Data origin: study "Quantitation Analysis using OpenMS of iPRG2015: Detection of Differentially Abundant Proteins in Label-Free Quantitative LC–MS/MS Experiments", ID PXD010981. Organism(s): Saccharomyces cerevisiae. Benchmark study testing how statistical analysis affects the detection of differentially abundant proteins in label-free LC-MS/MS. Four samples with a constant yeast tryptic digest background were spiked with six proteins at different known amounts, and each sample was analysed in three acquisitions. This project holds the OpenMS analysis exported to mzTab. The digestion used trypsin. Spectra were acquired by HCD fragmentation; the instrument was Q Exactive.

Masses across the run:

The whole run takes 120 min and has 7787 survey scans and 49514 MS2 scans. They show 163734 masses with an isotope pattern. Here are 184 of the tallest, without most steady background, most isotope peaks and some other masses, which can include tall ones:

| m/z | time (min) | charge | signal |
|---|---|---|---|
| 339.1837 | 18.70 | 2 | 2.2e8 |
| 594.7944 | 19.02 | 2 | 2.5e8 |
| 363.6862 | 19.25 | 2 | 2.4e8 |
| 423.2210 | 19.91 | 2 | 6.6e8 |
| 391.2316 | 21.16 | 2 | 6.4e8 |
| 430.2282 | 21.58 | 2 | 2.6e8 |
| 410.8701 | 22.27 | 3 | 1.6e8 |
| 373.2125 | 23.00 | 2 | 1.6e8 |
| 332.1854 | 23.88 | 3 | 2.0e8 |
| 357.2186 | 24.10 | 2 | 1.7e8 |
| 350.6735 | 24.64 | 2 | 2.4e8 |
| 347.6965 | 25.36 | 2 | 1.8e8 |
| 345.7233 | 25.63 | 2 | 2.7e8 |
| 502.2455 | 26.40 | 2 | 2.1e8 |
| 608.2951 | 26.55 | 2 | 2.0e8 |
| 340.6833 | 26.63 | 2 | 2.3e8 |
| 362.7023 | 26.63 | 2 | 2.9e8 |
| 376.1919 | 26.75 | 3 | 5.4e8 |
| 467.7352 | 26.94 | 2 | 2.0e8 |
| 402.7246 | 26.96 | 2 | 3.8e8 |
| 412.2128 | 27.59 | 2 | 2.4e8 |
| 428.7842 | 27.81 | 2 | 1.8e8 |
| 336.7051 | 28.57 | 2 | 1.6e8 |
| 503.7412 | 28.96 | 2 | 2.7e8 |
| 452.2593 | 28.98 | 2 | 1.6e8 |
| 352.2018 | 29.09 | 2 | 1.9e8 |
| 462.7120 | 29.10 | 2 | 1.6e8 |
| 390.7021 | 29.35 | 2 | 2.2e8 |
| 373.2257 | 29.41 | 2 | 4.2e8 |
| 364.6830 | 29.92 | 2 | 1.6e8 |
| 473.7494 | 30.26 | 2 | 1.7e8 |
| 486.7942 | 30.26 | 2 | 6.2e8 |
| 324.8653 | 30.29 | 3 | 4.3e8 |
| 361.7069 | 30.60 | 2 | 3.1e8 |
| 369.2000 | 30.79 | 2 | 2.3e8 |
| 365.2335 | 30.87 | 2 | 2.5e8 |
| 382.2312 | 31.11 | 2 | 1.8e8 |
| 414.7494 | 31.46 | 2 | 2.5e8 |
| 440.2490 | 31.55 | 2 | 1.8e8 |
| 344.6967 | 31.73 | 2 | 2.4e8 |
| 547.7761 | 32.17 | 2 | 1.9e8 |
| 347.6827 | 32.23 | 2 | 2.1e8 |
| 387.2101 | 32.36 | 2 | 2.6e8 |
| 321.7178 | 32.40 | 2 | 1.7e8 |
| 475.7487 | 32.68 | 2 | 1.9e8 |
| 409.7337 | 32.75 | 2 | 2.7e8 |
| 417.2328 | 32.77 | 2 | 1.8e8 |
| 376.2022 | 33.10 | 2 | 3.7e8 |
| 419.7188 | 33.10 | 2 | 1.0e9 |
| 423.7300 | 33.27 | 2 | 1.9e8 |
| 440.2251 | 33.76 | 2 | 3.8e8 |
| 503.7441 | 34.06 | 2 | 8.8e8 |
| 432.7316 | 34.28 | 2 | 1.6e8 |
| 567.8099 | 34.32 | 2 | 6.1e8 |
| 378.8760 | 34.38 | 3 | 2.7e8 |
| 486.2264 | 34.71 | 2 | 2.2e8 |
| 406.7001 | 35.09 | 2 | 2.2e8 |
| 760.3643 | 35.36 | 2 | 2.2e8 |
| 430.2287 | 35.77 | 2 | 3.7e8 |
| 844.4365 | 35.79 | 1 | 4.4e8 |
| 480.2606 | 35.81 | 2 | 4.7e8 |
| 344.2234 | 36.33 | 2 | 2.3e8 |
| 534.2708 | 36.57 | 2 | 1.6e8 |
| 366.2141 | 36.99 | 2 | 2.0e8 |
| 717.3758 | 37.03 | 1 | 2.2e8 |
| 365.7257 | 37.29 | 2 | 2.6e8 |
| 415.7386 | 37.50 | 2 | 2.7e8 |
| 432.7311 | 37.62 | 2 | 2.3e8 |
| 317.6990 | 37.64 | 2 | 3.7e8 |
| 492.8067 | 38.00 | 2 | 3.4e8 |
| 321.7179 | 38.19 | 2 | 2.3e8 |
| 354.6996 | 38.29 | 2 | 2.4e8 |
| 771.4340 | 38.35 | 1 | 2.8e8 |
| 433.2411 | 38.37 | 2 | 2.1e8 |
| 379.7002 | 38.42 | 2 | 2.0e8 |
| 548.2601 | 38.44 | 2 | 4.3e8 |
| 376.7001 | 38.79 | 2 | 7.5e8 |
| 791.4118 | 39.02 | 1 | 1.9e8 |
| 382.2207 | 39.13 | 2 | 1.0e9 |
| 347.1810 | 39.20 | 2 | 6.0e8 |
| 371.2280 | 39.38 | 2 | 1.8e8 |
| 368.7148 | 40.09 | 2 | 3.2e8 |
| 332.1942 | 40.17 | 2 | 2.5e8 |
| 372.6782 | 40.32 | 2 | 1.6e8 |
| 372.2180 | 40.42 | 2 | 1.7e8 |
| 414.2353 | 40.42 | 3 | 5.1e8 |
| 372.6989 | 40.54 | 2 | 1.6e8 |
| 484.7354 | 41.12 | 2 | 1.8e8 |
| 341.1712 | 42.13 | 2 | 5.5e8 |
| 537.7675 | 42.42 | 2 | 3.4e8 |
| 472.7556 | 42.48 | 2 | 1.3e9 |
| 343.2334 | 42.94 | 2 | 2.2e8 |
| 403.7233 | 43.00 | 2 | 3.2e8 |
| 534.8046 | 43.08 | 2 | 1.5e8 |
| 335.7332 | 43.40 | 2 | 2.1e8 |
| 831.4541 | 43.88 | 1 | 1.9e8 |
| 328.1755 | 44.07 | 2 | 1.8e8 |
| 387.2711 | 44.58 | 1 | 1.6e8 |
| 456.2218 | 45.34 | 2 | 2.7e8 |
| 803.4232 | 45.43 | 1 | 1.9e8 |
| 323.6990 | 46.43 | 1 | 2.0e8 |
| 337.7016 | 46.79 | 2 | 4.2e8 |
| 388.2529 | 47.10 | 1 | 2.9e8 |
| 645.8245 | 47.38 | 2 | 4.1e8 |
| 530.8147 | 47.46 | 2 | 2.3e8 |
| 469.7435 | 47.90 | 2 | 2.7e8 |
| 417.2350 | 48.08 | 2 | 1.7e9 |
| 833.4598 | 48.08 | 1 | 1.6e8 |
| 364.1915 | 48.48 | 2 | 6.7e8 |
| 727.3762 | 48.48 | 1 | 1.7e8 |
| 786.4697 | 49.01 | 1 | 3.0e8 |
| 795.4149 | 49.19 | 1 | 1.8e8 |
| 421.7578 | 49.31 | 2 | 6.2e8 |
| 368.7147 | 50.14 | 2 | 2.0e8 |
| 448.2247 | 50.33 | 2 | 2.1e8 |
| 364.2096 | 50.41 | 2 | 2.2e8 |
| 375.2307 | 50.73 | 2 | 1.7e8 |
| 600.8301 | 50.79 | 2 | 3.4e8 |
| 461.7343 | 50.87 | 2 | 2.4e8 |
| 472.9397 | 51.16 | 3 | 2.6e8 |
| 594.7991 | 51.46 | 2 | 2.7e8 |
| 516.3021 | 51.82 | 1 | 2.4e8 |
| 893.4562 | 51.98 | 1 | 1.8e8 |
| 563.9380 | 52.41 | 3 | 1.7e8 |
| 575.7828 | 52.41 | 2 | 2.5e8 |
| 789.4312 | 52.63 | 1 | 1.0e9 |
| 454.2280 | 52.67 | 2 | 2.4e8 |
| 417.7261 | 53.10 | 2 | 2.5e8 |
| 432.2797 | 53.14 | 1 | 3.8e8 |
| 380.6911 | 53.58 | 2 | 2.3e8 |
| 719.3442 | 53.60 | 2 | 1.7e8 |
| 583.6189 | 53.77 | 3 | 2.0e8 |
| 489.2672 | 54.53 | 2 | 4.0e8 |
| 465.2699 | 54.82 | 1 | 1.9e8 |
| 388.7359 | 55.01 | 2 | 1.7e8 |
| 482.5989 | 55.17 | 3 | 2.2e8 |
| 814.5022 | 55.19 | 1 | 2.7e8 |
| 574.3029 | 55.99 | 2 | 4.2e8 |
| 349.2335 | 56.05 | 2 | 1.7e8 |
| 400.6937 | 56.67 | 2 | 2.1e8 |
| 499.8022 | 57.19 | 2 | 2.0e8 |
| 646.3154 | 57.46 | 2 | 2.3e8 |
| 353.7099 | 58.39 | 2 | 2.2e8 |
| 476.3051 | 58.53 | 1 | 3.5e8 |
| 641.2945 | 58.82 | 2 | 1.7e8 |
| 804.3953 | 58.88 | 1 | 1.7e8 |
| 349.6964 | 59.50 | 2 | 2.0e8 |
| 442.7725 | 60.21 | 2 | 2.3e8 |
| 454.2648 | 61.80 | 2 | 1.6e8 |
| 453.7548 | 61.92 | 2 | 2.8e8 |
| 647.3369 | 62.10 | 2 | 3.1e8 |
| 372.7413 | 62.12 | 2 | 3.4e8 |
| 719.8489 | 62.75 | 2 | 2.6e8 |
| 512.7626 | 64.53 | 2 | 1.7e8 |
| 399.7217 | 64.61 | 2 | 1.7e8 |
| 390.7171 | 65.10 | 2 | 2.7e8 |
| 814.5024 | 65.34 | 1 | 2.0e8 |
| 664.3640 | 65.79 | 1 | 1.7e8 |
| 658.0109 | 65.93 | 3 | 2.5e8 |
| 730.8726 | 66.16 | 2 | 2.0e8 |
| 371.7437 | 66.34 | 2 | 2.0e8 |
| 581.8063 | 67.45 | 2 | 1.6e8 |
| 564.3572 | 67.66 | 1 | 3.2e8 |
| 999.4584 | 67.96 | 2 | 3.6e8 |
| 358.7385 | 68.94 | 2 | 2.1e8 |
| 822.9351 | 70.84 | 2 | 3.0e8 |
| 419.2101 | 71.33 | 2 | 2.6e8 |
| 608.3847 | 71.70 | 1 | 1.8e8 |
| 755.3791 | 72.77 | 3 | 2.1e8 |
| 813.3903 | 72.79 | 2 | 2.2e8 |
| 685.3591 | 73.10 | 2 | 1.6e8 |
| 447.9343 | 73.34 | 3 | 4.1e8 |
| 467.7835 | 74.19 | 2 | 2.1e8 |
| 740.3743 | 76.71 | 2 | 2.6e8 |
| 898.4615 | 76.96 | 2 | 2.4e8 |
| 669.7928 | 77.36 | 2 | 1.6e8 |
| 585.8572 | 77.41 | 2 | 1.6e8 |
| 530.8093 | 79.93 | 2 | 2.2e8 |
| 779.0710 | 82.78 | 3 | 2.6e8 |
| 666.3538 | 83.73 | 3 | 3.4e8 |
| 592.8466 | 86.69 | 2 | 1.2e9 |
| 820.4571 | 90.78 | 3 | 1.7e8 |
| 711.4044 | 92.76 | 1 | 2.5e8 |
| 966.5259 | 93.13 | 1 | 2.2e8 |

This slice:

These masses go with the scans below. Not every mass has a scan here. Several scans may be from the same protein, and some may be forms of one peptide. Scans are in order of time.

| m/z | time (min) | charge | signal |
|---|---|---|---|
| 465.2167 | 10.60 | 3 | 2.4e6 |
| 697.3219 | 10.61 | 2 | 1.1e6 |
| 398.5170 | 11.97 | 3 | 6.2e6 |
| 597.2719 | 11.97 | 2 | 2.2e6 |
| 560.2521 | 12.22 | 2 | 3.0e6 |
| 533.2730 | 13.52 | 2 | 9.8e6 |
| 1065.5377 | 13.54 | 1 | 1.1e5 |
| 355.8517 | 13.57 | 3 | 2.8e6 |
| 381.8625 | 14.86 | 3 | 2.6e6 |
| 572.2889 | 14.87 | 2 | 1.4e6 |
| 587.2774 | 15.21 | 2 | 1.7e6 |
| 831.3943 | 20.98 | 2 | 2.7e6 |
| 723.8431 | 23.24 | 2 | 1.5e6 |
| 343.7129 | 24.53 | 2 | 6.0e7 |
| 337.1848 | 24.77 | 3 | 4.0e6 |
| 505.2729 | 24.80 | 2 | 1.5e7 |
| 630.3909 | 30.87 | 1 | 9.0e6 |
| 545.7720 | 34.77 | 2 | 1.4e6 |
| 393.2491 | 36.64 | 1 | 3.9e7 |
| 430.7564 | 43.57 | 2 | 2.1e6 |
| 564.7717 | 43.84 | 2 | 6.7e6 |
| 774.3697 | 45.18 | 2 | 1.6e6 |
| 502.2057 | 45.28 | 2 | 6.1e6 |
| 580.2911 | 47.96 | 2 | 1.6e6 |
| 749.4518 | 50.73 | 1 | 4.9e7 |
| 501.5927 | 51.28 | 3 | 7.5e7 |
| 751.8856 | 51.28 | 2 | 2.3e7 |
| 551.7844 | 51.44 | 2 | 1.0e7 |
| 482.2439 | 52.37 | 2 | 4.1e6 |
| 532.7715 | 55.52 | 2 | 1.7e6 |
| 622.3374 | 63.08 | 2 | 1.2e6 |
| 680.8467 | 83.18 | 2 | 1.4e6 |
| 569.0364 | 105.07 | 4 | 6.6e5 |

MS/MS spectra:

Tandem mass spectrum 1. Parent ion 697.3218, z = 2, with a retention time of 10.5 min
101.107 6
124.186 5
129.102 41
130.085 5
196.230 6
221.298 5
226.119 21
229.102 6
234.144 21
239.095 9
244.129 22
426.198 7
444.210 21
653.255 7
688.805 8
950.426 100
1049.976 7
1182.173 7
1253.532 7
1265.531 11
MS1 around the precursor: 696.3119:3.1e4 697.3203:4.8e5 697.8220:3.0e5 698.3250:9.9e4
Sequences that fit:
  KDAEPQSDSTTSK: very likely
Protein: Heat shock protein STI1 (STI1, P15705)
Ions assigned:
| m/z | ion |
|---|---|
| 234.144 | y2 +SK |
| 950.426 | y9 |
| 1265.531 | y12 +DAE |
| 244.129 | b2 +KD |
| 444.210 | b4 +AE |
| 129.102 | y1-H2O |
| 130.085 | y1-NH3 |
| 226.119 | b2-H2O |
| 426.198 | b4-H2O |
| 101.107 | a1 |
| 688.805 | prec-NH3^2 |

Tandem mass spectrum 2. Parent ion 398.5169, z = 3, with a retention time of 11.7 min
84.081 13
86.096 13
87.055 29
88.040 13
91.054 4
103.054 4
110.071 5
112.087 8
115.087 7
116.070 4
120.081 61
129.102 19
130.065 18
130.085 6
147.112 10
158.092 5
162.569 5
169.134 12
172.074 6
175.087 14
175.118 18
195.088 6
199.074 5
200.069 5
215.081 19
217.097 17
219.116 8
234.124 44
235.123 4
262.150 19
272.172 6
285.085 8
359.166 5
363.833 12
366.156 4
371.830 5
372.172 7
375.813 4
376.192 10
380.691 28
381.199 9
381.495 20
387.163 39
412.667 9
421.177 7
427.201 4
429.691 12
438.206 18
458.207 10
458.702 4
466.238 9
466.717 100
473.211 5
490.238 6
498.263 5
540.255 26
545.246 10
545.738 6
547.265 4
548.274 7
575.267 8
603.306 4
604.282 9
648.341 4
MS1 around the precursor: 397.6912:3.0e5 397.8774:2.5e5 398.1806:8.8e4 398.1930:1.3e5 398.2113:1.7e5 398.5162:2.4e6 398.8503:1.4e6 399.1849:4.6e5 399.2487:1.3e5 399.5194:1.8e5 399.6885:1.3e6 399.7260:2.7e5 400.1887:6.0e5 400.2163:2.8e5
Sequences that fit:
  NFGDRNNNSR: near certain
Protein: Suppressor protein STM1 (STM1, P39015)
Ions assigned:
| m/z | ion |
|---|---|
| 175.118 | y1 +R |
| 262.150 | y2 +S |
| 376.192 | y3 +N |
| 490.238 | y4 +N |
| 604.282 | y5 +N |
| 380.691 | y6^2 +R |
| 438.206 | y7^2 +D |
| 466.717 | y8^2 +G |
| 540.255 | y9^2 +F |
| 158.092 | y1-NH3 |
| 359.166 | y3-NH3 |
| 473.211 | y4-NH3 |
| 429.691 | y7-NH3^2 |
| 458.207 | y8-NH3^2 |
| 87.055 | a1 |
| 234.124 | a2 |
| 88.040 | immonium D |
| 112.087 | immonium R-NH3 |
| 120.081 | immonium F |

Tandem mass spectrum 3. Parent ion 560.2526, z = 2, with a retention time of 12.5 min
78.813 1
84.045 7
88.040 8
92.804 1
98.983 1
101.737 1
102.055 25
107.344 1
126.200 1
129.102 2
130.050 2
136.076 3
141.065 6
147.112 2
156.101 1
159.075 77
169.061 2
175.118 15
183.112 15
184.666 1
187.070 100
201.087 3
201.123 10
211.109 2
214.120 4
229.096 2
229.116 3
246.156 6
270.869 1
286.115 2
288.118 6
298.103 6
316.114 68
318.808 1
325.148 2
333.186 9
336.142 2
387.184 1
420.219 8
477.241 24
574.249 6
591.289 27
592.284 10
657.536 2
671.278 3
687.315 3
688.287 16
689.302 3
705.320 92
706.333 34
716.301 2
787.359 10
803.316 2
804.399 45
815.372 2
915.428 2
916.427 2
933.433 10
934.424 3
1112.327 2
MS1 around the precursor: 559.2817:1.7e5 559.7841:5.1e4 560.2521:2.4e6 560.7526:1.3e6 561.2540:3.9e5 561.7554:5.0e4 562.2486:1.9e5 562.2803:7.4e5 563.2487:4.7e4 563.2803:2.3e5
Sequences that fit:
  DAEVNNGSSAR: near certain
Protein: Heat shock protein STI1 (STI1, P15705)
Ions assigned:
| m/z | ion |
|---|---|
| 175.118 | y1 +R |
| 246.156 | y2 +A |
| 333.186 | y3 +S |
| 420.219 | y4 +S |
| 477.241 | y5 +G |
| 591.289 | y6 +N |
| 705.320 | y7 +N |
| 804.399 | y8 +V |
| 933.433 | y9 +E |
| 187.070 | b2 +DA |
| 316.114 | b3 +E |
| 574.249 | y6-NH3 |
| 687.315 | y7-H2O |
| 787.359 | y8-NH3 |
| 915.428 | y9-H2O |
| 916.427 | y9-NH3 |
| 169.061 | b2-H2O |
| 298.103 | b3-H2O |
| 88.040 | a1 |
| 159.075 | a2 |
| 288.118 | a3 |
| 201.087 | AE internal |
| 201.123 | EV-CO internal |
| 211.109 | EV-H2O internal |
| 214.120 | VN internal |
| 229.116 | EV internal |
| 286.115 | NNG internal |
| 84.045 | immonium E-H2O |
| 102.055 | immonium E |

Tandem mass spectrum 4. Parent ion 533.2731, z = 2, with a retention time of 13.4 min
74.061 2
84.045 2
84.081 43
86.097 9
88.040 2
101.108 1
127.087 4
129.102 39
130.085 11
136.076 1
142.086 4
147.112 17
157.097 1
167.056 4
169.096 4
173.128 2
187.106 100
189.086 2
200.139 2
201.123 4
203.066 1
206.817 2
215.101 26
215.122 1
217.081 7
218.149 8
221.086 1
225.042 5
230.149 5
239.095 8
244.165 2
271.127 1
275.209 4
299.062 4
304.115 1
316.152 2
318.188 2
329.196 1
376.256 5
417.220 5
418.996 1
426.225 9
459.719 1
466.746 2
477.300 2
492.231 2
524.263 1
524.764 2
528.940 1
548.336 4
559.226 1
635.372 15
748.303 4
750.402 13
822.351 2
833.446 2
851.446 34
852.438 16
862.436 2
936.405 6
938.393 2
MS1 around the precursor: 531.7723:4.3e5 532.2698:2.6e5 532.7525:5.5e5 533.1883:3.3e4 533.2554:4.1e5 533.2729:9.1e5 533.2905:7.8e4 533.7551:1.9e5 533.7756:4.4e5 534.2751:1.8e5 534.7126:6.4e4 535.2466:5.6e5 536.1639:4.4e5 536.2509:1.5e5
Sequences that fit:
  DVTDSATTKK: near certain
Protein: Suppressor protein STM1 (STM1, P39015)
Ions assigned:
| m/z | ion |
|---|---|
| 147.112 | y1 +K |
| 275.209 | y2 +K |
| 376.256 | y3 +T |
| 477.300 | y4 +T |
| 548.336 | y5 +A |
| 635.372 | y6 +S |
| 318.188 | y6^2 |
| 750.402 | y7 +D |
| 851.446 | y8 +T |
| 426.225 | y8^2 |
| 215.101 | b2 +DV |
| 316.152 | b3 +T |
| 129.102 | y1-H2O |
| 130.085 | y1-NH3 |
| 833.446 | y8-H2O |
| 417.220 | y8-H2O^2 |
| 88.040 | a1 |
| 187.106 | a2 |
| 524.263 | prec-H2O^2 |
| 524.764 | prec-NH3^2 |
| 173.128 | VT-CO internal |
| 189.086 | TD-CO internal |
| 201.123 | VT internal |
| 203.066 | DS internal |
| 217.081 | TD internal |
| 230.149 | TK internal |
| 304.115 | TDS internal |
| 74.061 | immonium T |
| 84.081 | immonium K-NH3 |
| 101.108 | immonium K |

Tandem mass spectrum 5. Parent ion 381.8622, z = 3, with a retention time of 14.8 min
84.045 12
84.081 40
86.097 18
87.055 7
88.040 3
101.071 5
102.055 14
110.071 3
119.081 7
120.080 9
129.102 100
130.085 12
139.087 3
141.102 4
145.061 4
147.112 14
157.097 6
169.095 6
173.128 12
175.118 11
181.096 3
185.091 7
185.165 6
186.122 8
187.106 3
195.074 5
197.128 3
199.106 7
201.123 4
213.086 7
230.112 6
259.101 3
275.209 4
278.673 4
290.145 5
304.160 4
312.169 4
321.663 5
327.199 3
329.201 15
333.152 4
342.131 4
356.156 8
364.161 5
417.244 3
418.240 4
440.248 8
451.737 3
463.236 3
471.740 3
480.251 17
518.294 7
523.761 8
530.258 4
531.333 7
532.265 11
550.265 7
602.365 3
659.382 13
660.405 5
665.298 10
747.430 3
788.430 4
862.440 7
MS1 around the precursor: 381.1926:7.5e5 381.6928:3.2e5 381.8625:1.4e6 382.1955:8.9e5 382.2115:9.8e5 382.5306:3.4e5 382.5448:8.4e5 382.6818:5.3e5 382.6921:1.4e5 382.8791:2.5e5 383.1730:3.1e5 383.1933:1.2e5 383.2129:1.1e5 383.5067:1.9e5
Sequences that fit:
  PSGNEGAIRDK: near certain
Protein: Suppressor protein STM1 (STM1, P39015)
Ions assigned:
| m/z | ion |
|---|---|
| 147.112 | y1 +K |
| 418.240 | y3 +RD |
| 531.333 | y4 +I |
| 602.365 | y5 +A |
| 659.382 | y6 +G |
| 788.430 | y7 +E |
| 451.737 | y8^2 +N |
| 480.251 | y9^2 +G |
| 523.761 | y10^2 +S |
| 185.091 | b2 +PS |
| 356.156 | b4 +GN |
| 129.102 | y1-H2O |
| 130.085 | y1-NH3 |
| 471.740 | y9-NH3^2 |
| 157.097 | a2 |
| 259.101 | SGN internal |
| 84.045 | immonium E-H2O |
| 84.081 | immonium K-NH3 |
| 86.097 | immonium L/I |
| 87.055 | immonium N |
| 88.040 | immonium D |
| 102.055 | immonium E |

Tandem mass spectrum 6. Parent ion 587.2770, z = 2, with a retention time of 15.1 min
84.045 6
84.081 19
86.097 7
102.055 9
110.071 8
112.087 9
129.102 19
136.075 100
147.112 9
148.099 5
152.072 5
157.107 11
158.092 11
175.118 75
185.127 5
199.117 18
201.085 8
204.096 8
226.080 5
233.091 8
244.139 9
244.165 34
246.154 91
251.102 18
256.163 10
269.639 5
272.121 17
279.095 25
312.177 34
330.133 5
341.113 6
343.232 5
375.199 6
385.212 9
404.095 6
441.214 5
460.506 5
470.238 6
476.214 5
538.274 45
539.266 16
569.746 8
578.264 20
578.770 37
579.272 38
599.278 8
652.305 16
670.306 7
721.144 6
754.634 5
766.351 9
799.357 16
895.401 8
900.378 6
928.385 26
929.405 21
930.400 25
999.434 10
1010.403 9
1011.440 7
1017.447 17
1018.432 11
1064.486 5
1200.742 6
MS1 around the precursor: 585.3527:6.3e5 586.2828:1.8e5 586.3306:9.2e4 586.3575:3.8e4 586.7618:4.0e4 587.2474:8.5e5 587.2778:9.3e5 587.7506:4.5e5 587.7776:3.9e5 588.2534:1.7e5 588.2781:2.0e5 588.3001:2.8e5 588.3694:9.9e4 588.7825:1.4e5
Sequences that fit:
  RSPEEAEEAR: near certain
Protein: Protein CAJ1 (CAJ1, P39101)
Ions assigned:
| m/z | ion |
|---|---|
| 175.118 | y1 +R |
| 246.154 | y2 +A |
| 375.199 | y3 +E |
| 930.400 | y8 |
| 1017.447 | y9 +S |
| 244.139 | b2 +RS |
| 470.238 | b4 +PE |
| 599.278 | b5 +E |
| 670.306 | b6 +A |
| 799.357 | b7 +E |
| 928.385 | b8 +E |
| 999.434 | b9 +A |
| 157.107 | y1-H2O |
| 158.092 | y1-NH3 |
| 652.305 | b6-H2O |
| 578.264 | prec-H2O^2 |
| 578.770 | prec-NH3^2 |
| 84.045 | immonium E-H2O |
| 102.055 | immonium E |
| 112.087 | immonium R-NH3 |
| 579.272 | prec-NH3^2+i |

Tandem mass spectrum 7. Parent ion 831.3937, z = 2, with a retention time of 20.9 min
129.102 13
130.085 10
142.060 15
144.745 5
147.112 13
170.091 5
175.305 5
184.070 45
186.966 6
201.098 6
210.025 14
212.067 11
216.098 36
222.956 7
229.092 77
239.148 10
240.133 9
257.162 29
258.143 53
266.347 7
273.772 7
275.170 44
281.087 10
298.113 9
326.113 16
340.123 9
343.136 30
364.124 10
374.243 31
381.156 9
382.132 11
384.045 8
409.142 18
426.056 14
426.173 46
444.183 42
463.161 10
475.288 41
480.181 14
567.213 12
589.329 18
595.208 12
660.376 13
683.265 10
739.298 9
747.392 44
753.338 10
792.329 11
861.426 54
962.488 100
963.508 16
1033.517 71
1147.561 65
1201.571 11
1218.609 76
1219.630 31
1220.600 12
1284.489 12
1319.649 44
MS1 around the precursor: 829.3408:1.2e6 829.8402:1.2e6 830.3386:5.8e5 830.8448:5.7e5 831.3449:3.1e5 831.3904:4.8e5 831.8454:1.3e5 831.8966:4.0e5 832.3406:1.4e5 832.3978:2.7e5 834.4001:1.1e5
Sequences that fit:
  [Carbamidomethyl]-GNNTANATNSANTVQK: likely
Protein: Suppressor protein STM1 (STM1, P39015), if the peptide is right
Ions assigned:
| m/z | ion |
|---|---|
| 147.112 | y1 +K |
| 275.170 | y2 +Q |
| 374.243 | y3 +V |
| 475.288 | y4 +T |
| 589.329 | y5 +N |
| 660.376 | y6 +A |
| 747.392 | y7 +S |
| 861.426 | y8 +N |
| 962.488 | y9 +T |
| 1033.517 | y10 +A |
| 1147.561 | y11 +N |
| 1218.609 | y12 +A |
| 1319.649 | y13 +T |
| 229.092 | b2 +[Carbamidomethyl]-GN |
| 343.136 | b3 +N |
| 444.183 | b4 +T |
| 129.102 | y1-H2O |
| 130.085 | y1-NH3 |
| 257.162 | y2-H2O |
| 258.143 | y2-NH3 |
| 1201.571 | y12-NH3 |
| 212.067 | b2-NH3 |
| 326.113 | b3-NH3 |
| 426.173 | b4-H2O |
| 683.265 | b7-NH3 |
| 201.098 | a2 |
| 216.098 | NT internal |

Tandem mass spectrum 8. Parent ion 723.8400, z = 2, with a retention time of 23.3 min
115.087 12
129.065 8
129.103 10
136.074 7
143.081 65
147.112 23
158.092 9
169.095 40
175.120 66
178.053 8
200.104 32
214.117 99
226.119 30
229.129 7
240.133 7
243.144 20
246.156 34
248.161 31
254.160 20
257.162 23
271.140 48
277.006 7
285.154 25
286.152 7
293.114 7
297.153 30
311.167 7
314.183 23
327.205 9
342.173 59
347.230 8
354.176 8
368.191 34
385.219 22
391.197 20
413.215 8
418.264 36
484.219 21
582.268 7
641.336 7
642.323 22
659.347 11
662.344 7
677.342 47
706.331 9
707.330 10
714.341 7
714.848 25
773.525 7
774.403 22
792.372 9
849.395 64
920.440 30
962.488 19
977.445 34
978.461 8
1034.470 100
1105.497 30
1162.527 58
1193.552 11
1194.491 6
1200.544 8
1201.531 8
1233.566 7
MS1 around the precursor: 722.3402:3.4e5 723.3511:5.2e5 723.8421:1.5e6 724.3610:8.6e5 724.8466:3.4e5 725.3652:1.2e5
Sequences that fit:
  AAAAGAGGAGDSGDAVTK: near certain
Protein: SAGA complex subunit SPT8 (SPT8, P38915)
Ions assigned:
| m/z | ion |
|---|---|
| 147.112 | y1 +K |
| 248.161 | y2 +T |
| 347.230 | y3 +V |
| 418.264 | y4 +A |
| 677.342 | y7 +SGD |
| 792.372 | y8 +D |
| 849.395 | y9 +G |
| 920.440 | y10 +A |
| 977.445 | y11 +G |
| 1034.470 | y12 +G |
| 1105.497 | y13 +A |
| 1162.527 | y14 +G |
| 1233.566 | y15 +A |
| 143.081 | b2 +AA |
| 214.117 | b3 +A |
| 285.154 | b4 +A |
| 342.173 | b5 +G |
| 413.215 | b6 +A |
| 129.103 | y1-H2O |
| 659.347 | y7-H2O |
| 115.087 | a2 |
| 257.162 | a4 |
| 314.183 | a5 |
| 385.219 | a6 |
| 714.848 | prec-H2O^2 |
| 129.065 | AG internal |
| 200.104 | AAG internal |
| 271.140 | AAAG internal |

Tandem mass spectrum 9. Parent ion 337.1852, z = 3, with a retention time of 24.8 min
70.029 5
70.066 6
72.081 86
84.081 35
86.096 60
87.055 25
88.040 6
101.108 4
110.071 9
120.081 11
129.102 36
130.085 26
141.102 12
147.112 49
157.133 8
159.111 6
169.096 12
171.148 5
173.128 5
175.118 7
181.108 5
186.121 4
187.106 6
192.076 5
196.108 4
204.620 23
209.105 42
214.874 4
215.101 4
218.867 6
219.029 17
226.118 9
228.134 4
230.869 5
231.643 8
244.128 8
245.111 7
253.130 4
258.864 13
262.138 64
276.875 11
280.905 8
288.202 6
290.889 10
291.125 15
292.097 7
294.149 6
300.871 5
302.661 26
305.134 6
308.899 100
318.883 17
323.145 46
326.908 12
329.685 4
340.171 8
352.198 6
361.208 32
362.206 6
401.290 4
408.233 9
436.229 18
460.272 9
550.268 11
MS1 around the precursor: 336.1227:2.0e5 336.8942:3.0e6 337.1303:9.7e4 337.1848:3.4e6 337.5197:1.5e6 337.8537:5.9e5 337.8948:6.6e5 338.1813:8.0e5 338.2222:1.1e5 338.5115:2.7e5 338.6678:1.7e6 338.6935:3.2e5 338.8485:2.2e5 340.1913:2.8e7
Sequences that fit:
  AHNINVVDK: near certain
Protein: Nicotinamidase (PNC1, P53184)
Ions assigned:
| m/z | ion |
|---|---|
| 147.112 | y1 +K |
| 262.138 | y2 +D |
| 361.208 | y3 +V |
| 181.108 | y3^2 |
| 460.272 | y4 +V |
| 209.105 | b2 +AH |
| 323.145 | b3 +N |
| 436.229 | b4 +I |
| 550.268 | b5 +N |
| 129.102 | y1-H2O |
| 130.085 | y1-NH3 |
| 244.128 | y2-H2O |
| 245.111 | y2-NH3 |
| 305.134 | b3-H2O |
| 408.233 | a4 |
| 187.106 | VD-CO internal |
| 215.101 | VD internal |
| 228.134 | NI internal |
| 72.081 | immonium V |
| 84.081 | immonium K-NH3 |
| 86.096 | immonium L/I |
| 87.055 | immonium N |
| 88.040 | immonium D |
| 101.108 | immonium K |
| 110.071 | immonium H |

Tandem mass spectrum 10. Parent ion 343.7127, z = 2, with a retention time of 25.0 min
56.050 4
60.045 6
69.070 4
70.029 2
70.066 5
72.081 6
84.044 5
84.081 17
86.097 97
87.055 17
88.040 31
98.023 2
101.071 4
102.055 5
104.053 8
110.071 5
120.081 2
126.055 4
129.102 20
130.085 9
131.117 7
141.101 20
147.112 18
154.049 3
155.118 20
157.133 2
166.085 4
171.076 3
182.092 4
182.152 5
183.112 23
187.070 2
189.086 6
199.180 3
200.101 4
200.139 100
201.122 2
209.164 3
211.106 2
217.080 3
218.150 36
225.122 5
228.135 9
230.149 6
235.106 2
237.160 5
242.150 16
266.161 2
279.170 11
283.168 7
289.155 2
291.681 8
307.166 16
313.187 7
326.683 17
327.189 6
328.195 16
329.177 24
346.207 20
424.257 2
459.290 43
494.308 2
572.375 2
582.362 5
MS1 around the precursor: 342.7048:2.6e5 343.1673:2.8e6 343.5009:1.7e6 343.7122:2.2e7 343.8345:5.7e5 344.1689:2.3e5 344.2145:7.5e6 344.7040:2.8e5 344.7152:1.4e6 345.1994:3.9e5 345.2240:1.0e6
Sequences that fit:
  NLIAAGK: long shot
Protein: 2-(3-amino-3-carboxypropyl)histidine synthase subunit 1 (DPH1, P40487), if the peptide is right
Ions assigned:
| m/z | ion |
|---|---|
| 147.112 | y1 +K |
| 346.207 | y4 +AAG |
| 459.290 | y5 +I |
| 230.149 | y5^2 |
| 572.375 | y6 +L |
| 228.135 | b2 +NL |
| 129.102 | y1-H2O |
| 130.085 | y1-NH3 |
| 328.195 | y4-H2O |
| 329.177 | y4-NH3 |
| 211.106 | b2-NH3 |
| 87.055 | a1 |
| 200.139 | a2 |
| 200.101 | AAG internal |
| 313.187 | IAAG internal |
| 84.081 | immonium K-NH3 |
| 86.097 | immonium L/I |

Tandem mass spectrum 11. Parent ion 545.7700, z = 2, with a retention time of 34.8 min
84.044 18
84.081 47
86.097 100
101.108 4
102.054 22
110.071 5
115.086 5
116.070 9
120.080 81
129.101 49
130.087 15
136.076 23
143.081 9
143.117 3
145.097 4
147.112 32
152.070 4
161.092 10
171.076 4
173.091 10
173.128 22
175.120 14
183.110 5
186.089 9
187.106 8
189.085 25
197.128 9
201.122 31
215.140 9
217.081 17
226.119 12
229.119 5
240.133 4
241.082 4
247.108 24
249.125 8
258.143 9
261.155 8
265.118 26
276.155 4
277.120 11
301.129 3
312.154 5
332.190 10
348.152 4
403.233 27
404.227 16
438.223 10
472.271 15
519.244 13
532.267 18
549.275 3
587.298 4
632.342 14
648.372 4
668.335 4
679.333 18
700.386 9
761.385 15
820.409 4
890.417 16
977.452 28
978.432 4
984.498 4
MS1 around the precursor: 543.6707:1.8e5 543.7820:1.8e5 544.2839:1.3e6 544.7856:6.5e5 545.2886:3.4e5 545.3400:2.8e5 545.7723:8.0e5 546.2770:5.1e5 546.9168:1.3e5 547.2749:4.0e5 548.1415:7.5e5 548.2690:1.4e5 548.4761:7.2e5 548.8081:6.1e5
Sequences that fit:
  ISEELDTQR: near certain
Protein: Protein PXR1 (PXR1, P53335)
Ions assigned:
| m/z | ion |
|---|---|
| 175.120 | y1 +R |
| 404.227 | y3 +TQ |
| 519.244 | y4 +D |
| 632.342 | y5 +L |
| 761.385 | y6 +E |
| 890.417 | y7 +E |
| 977.452 | y8 +S |
| 201.122 | b2 +IS |
| 183.110 | b2-H2O |
| 312.154 | b3-H2O |
| 173.128 | a2 |
| 84.044 | immonium E-H2O |
| 86.097 | immonium L/I |
| 102.054 | immonium E |

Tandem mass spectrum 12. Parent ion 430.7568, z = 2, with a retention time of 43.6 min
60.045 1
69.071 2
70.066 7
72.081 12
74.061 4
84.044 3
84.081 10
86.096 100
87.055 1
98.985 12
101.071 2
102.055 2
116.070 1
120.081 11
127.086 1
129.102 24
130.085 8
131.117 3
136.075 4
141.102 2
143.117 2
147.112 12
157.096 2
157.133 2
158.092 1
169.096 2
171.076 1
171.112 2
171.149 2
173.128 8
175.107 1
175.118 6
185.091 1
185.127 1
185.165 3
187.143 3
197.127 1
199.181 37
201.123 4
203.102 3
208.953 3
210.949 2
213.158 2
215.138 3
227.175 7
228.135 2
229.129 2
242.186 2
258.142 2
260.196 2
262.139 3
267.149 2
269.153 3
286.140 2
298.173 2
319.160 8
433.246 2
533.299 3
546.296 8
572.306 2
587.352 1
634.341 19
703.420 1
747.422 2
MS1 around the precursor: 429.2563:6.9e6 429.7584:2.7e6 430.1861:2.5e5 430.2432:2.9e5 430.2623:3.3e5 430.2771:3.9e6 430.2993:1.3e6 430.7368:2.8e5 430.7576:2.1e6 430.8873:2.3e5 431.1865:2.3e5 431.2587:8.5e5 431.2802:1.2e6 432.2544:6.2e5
Sequences that fit:
  LITTIGDK: very likely
Protein: 60S ribosomal subunit assembly/export protein LOC1 (LOC1, P43586)
Ions assigned:
| m/z | ion |
|---|---|
| 147.112 | y1 +K |
| 262.139 | y2 +D |
| 319.160 | y3 +G |
| 267.149 | y5^2 +TI |
| 634.341 | y6 +T |
| 747.422 | y7 +I |
| 227.175 | b2 +LI |
| 129.102 | y1-H2O |
| 130.085 | y1-NH3 |
| 258.142 | y5-H2O^2 |
| 199.181 | a2 |
| 143.117 | IG-CO internal |
| 171.112 | IG internal |
| 175.107 | TT-CO internal |
| 185.091 | TT-H2O internal |
| 187.143 | IT-CO internal |
| 197.127 | IT-H2O internal |
| 203.102 | TT internal |
| 215.138 | IT internal |
| 286.140 | IGD internal |
| 74.061 | immonium T |
| 84.081 | immonium K-NH3 |
| 86.096 | immonium L/I |

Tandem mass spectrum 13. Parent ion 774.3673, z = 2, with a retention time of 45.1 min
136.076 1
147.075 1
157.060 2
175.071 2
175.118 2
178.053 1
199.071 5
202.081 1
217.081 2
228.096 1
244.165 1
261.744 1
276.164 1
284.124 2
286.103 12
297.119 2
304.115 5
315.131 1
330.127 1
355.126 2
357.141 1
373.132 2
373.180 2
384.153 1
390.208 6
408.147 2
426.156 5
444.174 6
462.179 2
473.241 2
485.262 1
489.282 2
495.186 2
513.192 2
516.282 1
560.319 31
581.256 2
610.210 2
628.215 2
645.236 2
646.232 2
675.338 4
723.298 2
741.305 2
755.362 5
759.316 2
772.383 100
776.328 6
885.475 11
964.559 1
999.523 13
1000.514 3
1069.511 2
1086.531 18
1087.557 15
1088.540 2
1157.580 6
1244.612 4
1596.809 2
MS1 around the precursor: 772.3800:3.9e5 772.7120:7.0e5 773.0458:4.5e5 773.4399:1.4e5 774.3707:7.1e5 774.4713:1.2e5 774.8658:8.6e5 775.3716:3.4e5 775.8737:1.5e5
Sequences that fit:
  SSESASNIPDAVNTR: near certain
Protein: Protein PXR1 (PXR1, P53335)
Ions assigned:
| m/z | ion |
|---|---|
| 175.118 | y1 +R |
| 276.164 | y2 +T |
| 390.208 | y3 +N |
| 489.282 | y4 +V |
| 560.319 | y5 +A |
| 675.338 | y6 +D |
| 772.383 | y7 +P |
| 885.475 | y8 +I |
| 999.523 | y9 +N |
| 1086.531 | y10 +S |
| 1157.580 | y11 +A |
| 1244.612 | y12 +S |
| 175.071 | b2 +SS |
| 304.115 | b3 +E |
| 462.179 | b5 +SA |
| 776.328 | b8 +SNI |
| 373.180 | y3-NH3 |
| 755.362 | y7-NH3 |
| 1069.511 | y10-NH3 |
| 157.060 | b2-H2O |
| 286.103 | b3-H2O |
| 373.132 | b4-H2O |
| 444.174 | b5-H2O |
| 645.236 | b7-H2O |
| 646.232 | b7-NH3 |
| 759.316 | b8-NH3 |
| 147.075 | a2 |
| 199.071 | SE-H2O internal |
| 202.081 | SN internal |
| 217.081 | SE internal |
| 284.124 | PDA internal |

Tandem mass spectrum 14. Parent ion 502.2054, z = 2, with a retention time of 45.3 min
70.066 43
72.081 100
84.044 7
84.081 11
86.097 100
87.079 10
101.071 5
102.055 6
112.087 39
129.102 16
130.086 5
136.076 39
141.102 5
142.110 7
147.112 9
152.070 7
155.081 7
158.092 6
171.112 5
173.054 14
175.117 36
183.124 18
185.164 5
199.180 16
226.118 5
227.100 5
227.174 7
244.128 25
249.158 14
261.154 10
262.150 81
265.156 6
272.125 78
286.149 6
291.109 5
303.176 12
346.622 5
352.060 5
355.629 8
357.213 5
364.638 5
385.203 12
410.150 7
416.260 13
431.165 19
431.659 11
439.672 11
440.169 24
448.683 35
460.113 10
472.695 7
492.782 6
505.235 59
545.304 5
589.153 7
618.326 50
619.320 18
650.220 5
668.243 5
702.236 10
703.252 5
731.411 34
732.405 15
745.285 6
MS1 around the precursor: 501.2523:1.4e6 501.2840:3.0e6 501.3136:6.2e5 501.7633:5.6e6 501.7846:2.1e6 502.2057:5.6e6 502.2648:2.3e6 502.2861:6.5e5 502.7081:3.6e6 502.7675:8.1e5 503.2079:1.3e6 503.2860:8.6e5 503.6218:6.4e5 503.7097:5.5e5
Sequences that fit: unknown

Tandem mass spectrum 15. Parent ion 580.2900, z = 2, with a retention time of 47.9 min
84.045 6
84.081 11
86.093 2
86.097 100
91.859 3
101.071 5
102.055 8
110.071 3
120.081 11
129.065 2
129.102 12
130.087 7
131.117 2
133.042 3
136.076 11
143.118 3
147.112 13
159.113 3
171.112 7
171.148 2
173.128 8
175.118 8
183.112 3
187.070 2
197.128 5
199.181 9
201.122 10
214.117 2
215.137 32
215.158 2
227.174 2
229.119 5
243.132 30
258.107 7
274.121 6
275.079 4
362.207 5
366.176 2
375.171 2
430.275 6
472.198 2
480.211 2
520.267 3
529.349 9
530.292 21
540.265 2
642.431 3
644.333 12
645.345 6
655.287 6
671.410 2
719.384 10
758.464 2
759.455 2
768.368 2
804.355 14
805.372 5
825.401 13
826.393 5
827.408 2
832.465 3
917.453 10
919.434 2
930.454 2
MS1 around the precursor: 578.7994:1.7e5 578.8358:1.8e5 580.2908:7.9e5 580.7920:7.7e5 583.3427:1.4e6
Sequences that fit:
  LELC[Carbamidomethyl]NPAGSAK: near certain
Protein: Putative mitochondrial cysteine synthase (MCY1, P53206)
Ions assigned:
| m/z | ion |
|---|---|
| 147.112 | y1 +K |
| 362.207 | y4 +GSA |
| 530.292 | y6 +PA |
| 644.333 | y7 +N |
| 804.355 | y8 +C[Carbamidomethyl] |
| 917.453 | y9 +L |
| 243.132 | b2 +LE |
| 129.102 | y1-H2O |
| 130.087 | y1-NH3 |
| 201.122 | y2-NH3 |
| 215.137 | a2 |
| 101.071 | AG-CO internal |
| 129.065 | AG internal |
| 274.121 | LC[Carbamidomethyl] internal |
| 275.079 | C[Carbamidomethyl]N internal |
| 84.045 | immonium E-H2O |
| 84.081 | immonium K-NH3 |
| 86.097 | immonium L/I |
| 102.055 | immonium E |
| 133.042 | immonium C(cam) |

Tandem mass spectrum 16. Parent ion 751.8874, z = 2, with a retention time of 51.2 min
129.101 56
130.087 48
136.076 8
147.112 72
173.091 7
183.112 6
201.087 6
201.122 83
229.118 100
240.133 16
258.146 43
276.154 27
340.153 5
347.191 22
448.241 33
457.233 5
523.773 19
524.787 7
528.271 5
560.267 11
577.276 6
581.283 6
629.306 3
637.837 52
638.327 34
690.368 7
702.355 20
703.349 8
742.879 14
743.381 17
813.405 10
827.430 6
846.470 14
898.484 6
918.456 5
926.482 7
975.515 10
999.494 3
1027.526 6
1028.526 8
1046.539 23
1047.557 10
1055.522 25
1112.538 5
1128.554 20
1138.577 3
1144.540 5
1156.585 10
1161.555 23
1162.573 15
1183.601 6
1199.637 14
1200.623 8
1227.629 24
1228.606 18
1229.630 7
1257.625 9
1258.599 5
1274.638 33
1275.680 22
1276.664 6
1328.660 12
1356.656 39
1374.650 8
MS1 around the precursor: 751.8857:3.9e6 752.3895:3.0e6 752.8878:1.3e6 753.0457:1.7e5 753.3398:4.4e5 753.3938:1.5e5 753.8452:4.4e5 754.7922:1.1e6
Sequences that fit:
  VELDAERIETAEK: near certain
Protein: Suppressor protein STM1 (STM1, P39015)
Ions assigned:
| m/z | ion |
|---|---|
| 147.112 | y1 +K |
| 276.154 | y2 +E |
| 347.191 | y3 +A |
| 448.241 | y4 +T |
| 577.276 | y5 +E |
| 690.368 | y6 +I |
| 846.470 | y7 +R |
| 975.515 | y8 +E |
| 1046.539 | y9 +A |
| 523.773 | y9^2 |
| 1161.555 | y10 +D |
| 581.283 | y10^2 |
| 1274.638 | y11 +L |
| 637.837 | y11^2 |
| 702.355 | y12^2 +E |
| 229.118 | b2 +VE |
| 457.233 | b4 +LD |
| 528.271 | b5 +A |
| 813.405 | b7 +ER |
| 926.482 | b8 +I |
| 1055.522 | b9 +E |
| 1156.585 | b10 +T |
| 1227.629 | b11 +A |
| 1356.656 | b12 +E |
| 129.101 | y1-H2O |
| 130.087 | y1-NH3 |
| 258.146 | y2-H2O |
| 560.267 | y5-NH3 |
| 1028.526 | y9-H2O |
| 1144.540 | y10-NH3 |
| 1257.625 | y11-NH3 |
| 1138.577 | b10-H2O |
| 201.122 | a2 |
| 1328.660 | a12 |
| 742.879 | prec-H2O^2 |
| 743.381 | prec-NH3^2 |
| 173.091 | TA internal |
| 201.087 | AE internal |

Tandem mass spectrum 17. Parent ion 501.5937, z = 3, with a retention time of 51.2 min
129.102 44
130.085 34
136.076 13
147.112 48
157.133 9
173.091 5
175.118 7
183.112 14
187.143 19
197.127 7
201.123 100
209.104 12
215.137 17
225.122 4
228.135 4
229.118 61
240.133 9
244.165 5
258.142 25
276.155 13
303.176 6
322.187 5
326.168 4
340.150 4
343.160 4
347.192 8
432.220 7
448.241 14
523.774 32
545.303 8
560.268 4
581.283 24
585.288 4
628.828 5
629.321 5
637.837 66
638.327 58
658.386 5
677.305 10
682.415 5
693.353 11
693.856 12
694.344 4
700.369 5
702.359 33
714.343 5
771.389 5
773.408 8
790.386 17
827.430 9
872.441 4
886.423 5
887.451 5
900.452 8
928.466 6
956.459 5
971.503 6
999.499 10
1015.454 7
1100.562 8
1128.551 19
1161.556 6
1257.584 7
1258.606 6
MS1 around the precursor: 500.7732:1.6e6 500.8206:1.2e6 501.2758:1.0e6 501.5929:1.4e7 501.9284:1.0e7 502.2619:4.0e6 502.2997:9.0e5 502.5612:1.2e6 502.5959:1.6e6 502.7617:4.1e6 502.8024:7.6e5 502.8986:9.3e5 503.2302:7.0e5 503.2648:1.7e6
Same neutral mass as scan 16, in a different charge state and at about the same time. Recurring here: that scan's y2, y3, y4, y9^2, y10, y10^2, y11^2 and y12^2.
Sequences that fit:
  VELDAERIETAEK: near certain
Protein: Suppressor protein STM1 (STM1, P39015)
Ions assigned:
| m/z | ion |
|---|---|
| 147.112 | y1 +K |
| 276.155 | y2 +E |
| 347.192 | y3 +A |
| 448.241 | y4 +T |
| 523.774 | y9^2 |
| 1161.556 | y10 +D |
| 581.283 | y10^2 |
| 637.837 | y11^2 +L |
| 702.359 | y12^2 +E |
| 229.118 | b2 +VE |
| 129.102 | y1-H2O |
| 130.085 | y1-NH3 |
| 258.142 | y2-H2O |
| 628.828 | y11-H2O^2 |
| 629.321 | y11-NH3^2 |
| 693.353 | y12-H2O^2 |
| 201.123 | a2 |
| 173.091 | TA internal |
| 693.856 | y12-H2O^2+i |

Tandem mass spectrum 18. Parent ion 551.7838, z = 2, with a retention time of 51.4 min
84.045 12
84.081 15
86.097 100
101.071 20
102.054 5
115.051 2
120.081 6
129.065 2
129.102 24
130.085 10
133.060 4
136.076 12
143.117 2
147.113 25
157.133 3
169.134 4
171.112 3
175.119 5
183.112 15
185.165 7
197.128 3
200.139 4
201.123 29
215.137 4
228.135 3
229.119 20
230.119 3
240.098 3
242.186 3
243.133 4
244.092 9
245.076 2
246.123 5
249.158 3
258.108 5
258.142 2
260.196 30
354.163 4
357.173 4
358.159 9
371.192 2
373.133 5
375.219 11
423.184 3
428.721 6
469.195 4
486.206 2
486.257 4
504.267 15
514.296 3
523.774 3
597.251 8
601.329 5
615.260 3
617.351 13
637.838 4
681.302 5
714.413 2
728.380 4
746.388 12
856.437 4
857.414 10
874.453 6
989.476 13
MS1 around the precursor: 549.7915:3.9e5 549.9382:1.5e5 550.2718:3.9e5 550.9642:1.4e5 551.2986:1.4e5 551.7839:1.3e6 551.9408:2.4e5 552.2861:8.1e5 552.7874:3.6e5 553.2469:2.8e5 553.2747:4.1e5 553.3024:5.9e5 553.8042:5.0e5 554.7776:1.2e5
Sequences that fit:
  LDQEIEDLK: near certain
Protein: Protein CAJ1 (CAJ1, P39101)
Ions assigned:
| m/z | ion |
|---|---|
| 147.113 | y1 +K |
| 260.196 | y2 +L |
| 375.219 | y3 +D |
| 504.267 | y4 +E |
| 617.351 | y5 +I |
| 746.388 | y6 +E |
| 874.453 | y7 +Q |
| 989.476 | y8 +D |
| 229.119 | b2 +LD |
| 357.173 | b3 +Q |
| 129.102 | y1-H2O |
| 130.085 | y1-NH3 |
| 242.186 | y2-H2O |
| 486.257 | y4-H2O |
| 728.380 | y6-H2O |
| 856.437 | y7-H2O |
| 857.414 | y7-NH3 |
| 428.721 | y7-H2O^2 |
| 469.195 | b4-NH3 |
| 201.123 | a2 |
| 215.137 | EI-CO internal |
| 240.098 | QE-H2O internal |
| 243.133 | EI internal |
| 244.092 | DQ internal |
| 245.076 | ED internal |
| 258.108 | QE internal |
| 358.159 | IED internal |
| 371.192 | QEI internal |
| 373.133 | DQE internal |
| 84.045 | immonium E-H2O |
| 84.081 | immonium K-NH3 |
| 86.097 | immonium L/I |
| 101.071 | immonium Q |
| 102.054 | immonium E |

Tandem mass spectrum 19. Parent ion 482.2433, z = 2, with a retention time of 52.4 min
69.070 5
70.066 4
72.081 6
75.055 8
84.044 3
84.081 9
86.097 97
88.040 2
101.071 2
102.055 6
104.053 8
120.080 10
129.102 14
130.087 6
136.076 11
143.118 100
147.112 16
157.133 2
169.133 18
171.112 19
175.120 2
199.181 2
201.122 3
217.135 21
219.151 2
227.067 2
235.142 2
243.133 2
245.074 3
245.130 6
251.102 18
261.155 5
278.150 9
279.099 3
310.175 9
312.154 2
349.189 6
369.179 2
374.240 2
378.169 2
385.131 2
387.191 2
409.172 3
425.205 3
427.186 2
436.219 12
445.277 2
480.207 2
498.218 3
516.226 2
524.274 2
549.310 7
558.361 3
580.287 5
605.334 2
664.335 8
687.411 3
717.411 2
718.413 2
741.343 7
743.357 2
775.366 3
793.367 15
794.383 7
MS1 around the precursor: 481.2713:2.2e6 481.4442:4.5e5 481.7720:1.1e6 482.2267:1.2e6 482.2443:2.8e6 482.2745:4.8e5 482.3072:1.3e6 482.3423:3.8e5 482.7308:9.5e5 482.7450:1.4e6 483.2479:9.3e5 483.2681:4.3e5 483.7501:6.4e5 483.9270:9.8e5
Sequences that fit:
  GIEDISAMK: near certain
Protein: Ribosomal RNA-processing protein 7 (RRP7, P25368)
Ions assigned:
| m/z | ion |
|---|---|
| 147.112 | y1 +K |
| 278.150 | y2 +M |
| 349.189 | y3 +A |
| 436.219 | y4 +S |
| 549.310 | y5 +I |
| 664.335 | y6 +D |
| 793.367 | y7 +E |
| 171.112 | b2 +GI |
| 129.102 | y1-H2O |
| 130.087 | y1-NH3 |
| 775.366 | y7-H2O |
| 143.118 | a2 |
| 201.122 | IS internal |
| 227.067 | ED-H2O internal |
| 243.133 | IE internal |
| 245.074 | ED internal |
| 84.044 | immonium E-H2O |
| 84.081 | immonium K-NH3 |
| 86.097 | immonium L/I |
| 88.040 | immonium D |
| 102.055 | immonium E |
| 104.053 | immonium M |

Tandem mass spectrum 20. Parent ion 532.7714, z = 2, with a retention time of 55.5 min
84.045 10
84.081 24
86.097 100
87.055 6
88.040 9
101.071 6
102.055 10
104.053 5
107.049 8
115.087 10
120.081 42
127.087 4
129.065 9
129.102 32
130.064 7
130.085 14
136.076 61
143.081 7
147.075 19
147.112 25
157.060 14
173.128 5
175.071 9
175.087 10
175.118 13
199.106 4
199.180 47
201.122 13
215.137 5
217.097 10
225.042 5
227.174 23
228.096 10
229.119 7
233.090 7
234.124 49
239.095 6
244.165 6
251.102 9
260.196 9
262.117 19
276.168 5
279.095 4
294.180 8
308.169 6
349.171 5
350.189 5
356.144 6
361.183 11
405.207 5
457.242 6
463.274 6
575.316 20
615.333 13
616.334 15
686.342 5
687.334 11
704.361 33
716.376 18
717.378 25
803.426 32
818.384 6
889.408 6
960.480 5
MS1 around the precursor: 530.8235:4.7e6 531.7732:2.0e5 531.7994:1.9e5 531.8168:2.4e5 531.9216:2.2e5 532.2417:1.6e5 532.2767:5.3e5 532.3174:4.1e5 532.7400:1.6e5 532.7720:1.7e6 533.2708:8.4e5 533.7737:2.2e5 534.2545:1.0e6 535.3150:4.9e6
Sequences that fit:
  NFVEGITER: near certain
Protein: Bud site selection protein 3 (BUD3, P25558)
Ions assigned:
| m/z | ion |
|---|---|
| 175.118 | y1 +R |
| 405.207 | y3 +TE |
| 575.316 | y5 +GI |
| 704.361 | y6 +E |
| 803.426 | y7 +V |
| 262.117 | b2 +NF |
| 361.183 | b3 +V |
| 686.342 | y6-H2O |
| 687.334 | y6-NH3 |
| 87.055 | a1 |
| 234.124 | a2 |
| 84.045 | immonium E-H2O |
| 86.097 | immonium L/I |
| 102.055 | immonium E |
| 120.081 | immonium F |

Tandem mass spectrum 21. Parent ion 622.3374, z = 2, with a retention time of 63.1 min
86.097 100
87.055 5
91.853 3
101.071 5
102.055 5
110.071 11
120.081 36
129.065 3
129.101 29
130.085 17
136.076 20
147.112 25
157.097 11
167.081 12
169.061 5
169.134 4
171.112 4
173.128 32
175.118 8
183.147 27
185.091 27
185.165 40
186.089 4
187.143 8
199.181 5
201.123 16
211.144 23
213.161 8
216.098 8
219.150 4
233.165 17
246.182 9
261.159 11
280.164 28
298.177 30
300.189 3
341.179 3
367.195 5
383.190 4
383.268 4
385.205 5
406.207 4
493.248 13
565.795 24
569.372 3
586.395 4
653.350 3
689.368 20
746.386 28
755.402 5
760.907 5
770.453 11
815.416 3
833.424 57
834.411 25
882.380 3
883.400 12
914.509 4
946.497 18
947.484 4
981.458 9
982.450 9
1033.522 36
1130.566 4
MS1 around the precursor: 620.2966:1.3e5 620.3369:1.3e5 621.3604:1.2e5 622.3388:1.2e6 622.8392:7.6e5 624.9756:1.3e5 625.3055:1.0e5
Sequences that fit:
  LPSISGPVSC[Carbamidomethyl]VK: near certain
Protein: SAGA complex subunit SPT8 (SPT8, P38915)
Ions assigned:
| m/z | ion |
|---|---|
| 147.112 | y1 +K |
| 246.182 | y2 +V |
| 406.207 | y3 +C[Carbamidomethyl] |
| 493.248 | y4 +S |
| 689.368 | y6 +PV |
| 746.386 | y7 +G |
| 833.424 | y8 +S |
| 946.497 | y9 +I |
| 1033.522 | y10 +S |
| 1130.566 | y11 +P |
| 565.795 | y11^2 |
| 211.144 | b2 +LP |
| 298.177 | b3 +S |
| 129.101 | y1-H2O |
| 130.085 | y1-NH3 |
| 815.416 | y8-H2O |
| 280.164 | b3-H2O |
| 183.147 | a2 |
| 157.097 | PS-CO internal |
| 167.081 | PS-H2O internal |
| 173.128 | SI-CO internal |
| 185.091 | PS internal |
| 201.123 | SI internal |
| 341.179 | SGPV internal |
| 385.205 | PSIS internal |
| 86.097 | immonium L/I |

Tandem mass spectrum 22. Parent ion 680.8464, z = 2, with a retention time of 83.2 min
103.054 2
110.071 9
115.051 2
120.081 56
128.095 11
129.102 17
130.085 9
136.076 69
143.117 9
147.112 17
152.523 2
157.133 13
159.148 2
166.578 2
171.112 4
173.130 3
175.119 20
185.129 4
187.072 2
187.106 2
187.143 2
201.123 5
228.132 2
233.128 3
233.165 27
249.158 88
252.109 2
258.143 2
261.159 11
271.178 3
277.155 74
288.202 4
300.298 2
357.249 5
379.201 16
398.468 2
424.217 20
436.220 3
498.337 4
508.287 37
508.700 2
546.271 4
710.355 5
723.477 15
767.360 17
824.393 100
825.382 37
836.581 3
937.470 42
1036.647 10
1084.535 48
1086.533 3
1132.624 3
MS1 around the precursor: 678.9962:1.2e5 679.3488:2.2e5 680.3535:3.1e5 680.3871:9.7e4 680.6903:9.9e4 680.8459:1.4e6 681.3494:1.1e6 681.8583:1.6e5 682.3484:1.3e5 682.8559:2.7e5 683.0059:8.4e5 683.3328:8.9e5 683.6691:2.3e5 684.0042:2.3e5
Sequences that fit:
  YLFLGGSDGYIR: near certain
Protein: SAGA complex subunit SPT8 (SPT8, P38915)
Ions assigned:
| m/z | ion |
|---|---|
| 175.119 | y1 +R |
| 288.202 | y2 +I |
| 508.287 | y4 +GY |
| 710.355 | y6 +SD |
| 767.360 | y7 +G |
| 824.393 | y8 +G |
| 937.470 | y9 +L |
| 1084.535 | y10 +F |
| 277.155 | b2 +YL |
| 424.217 | b3 +F |
| 271.178 | y2-NH3 |
| 249.158 | a2 |
| 115.051 | GG internal |
| 143.117 | LG-CO internal |
| 171.112 | LG internal |
| 228.132 | LGG internal |
| 233.165 | LF-CO internal |
| 261.159 | LF internal |
| 120.081 | immonium F |
| 136.076 | immonium Y |

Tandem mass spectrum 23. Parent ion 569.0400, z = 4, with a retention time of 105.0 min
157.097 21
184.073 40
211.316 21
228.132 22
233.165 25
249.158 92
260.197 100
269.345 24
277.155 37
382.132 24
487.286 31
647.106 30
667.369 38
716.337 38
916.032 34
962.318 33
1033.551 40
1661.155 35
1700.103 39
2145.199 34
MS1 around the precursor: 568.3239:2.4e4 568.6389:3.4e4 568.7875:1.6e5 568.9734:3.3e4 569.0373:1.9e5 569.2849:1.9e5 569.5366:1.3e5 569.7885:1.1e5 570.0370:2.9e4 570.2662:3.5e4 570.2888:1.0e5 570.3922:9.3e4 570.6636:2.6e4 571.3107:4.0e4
Sequences that fit: not identified

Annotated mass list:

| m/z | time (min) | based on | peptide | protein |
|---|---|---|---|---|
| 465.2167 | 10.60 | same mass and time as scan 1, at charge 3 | KDAEPQSDSTTSK | STI1 |
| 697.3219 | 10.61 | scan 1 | KDAEPQSDSTTSK | STI1 |
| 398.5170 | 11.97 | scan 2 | NFGDRNNNSR | STM1 |
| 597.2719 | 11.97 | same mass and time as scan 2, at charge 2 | NFGDRNNNSR | STM1 |
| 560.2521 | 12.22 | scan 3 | DAEVNNGSSAR | STI1 |
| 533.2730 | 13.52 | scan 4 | DVTDSATTKK | STM1 |
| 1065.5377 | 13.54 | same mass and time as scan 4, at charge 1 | DVTDSATTKK | STM1 |
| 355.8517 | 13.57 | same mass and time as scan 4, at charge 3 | DVTDSATTKK | STM1 |
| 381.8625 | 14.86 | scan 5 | PSGNEGAIRDK | STM1 |
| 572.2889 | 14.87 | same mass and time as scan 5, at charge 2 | PSGNEGAIRDK | STM1 |
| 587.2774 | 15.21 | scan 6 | RSPEEAEEAR | CAJ1 |
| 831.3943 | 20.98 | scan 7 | [Carbamidomethyl]-GNNTANATNSANTVQK (uncertain) | STM1, if the peptide is right |
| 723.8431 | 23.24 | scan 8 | AAAAGAGGAGDSGDAVTK | SPT8 |
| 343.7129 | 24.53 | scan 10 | NLIAAGK (only a guess) | DPH1, if the peptide is right |
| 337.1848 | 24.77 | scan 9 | AHNINVVDK | PNC1 |
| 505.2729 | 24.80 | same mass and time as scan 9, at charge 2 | AHNINVVDK | PNC1 |
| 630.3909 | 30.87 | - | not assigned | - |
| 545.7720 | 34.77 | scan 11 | ISEELDTQR | PXR1 |
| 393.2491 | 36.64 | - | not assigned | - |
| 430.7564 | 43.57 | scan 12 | LITTIGDK | LOC1 |
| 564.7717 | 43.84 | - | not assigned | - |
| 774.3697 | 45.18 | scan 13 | SSESASNIPDAVNTR | PXR1 |
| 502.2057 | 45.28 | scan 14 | not assigned | - |
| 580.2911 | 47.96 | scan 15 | LELC[Carbamidomethyl]NPAGSAK | MCY1 |
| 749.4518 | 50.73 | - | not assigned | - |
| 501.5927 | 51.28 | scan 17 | VELDAERIETAEK | STM1 |
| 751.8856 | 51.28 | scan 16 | VELDAERIETAEK | STM1 |
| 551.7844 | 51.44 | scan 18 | LDQEIEDLK | CAJ1 |
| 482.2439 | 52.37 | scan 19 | GIEDISAMK | RRP7 |
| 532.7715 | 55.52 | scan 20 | NFVEGITER | BUD3 |
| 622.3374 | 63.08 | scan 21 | LPSISGPVSC[Carbamidomethyl]VK | SPT8 |
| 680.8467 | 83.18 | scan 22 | YLFLGGSDGYIR | SPT8 |
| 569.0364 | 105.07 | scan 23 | not assigned | - |

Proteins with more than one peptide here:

- Scans 1 and 3: 2 peptides of Heat shock protein STI1 (STI1, P15705). These scans cover residues 221-233 and 494-504 of its 589 residues.
- Scans 2, 4, 5, 16 and 17: 4 peptides of Suppressor protein STM1 (STM1, P39015). These scans cover residues 54-64, 75-84, 172-184 and 221-230 of its 273 residues. Scan 7 may belong here too.
- Scans 6 and 18: 2 peptides of Protein CAJ1 (CAJ1, P39101). These scans cover residues 210-218 and 361-370 of its 391 residues.
- Scans 8, 21 and 22: 3 peptides of SAGA complex subunit SPT8 (SPT8, P38915). These scans cover residues 97-114, 189-200 and 504-515 of its 602 residues.
- Scans 11 and 13: 2 peptides of Protein PXR1 (PXR1, P53335). These scans cover residues 105-113 and 227-241 of its 271 residues.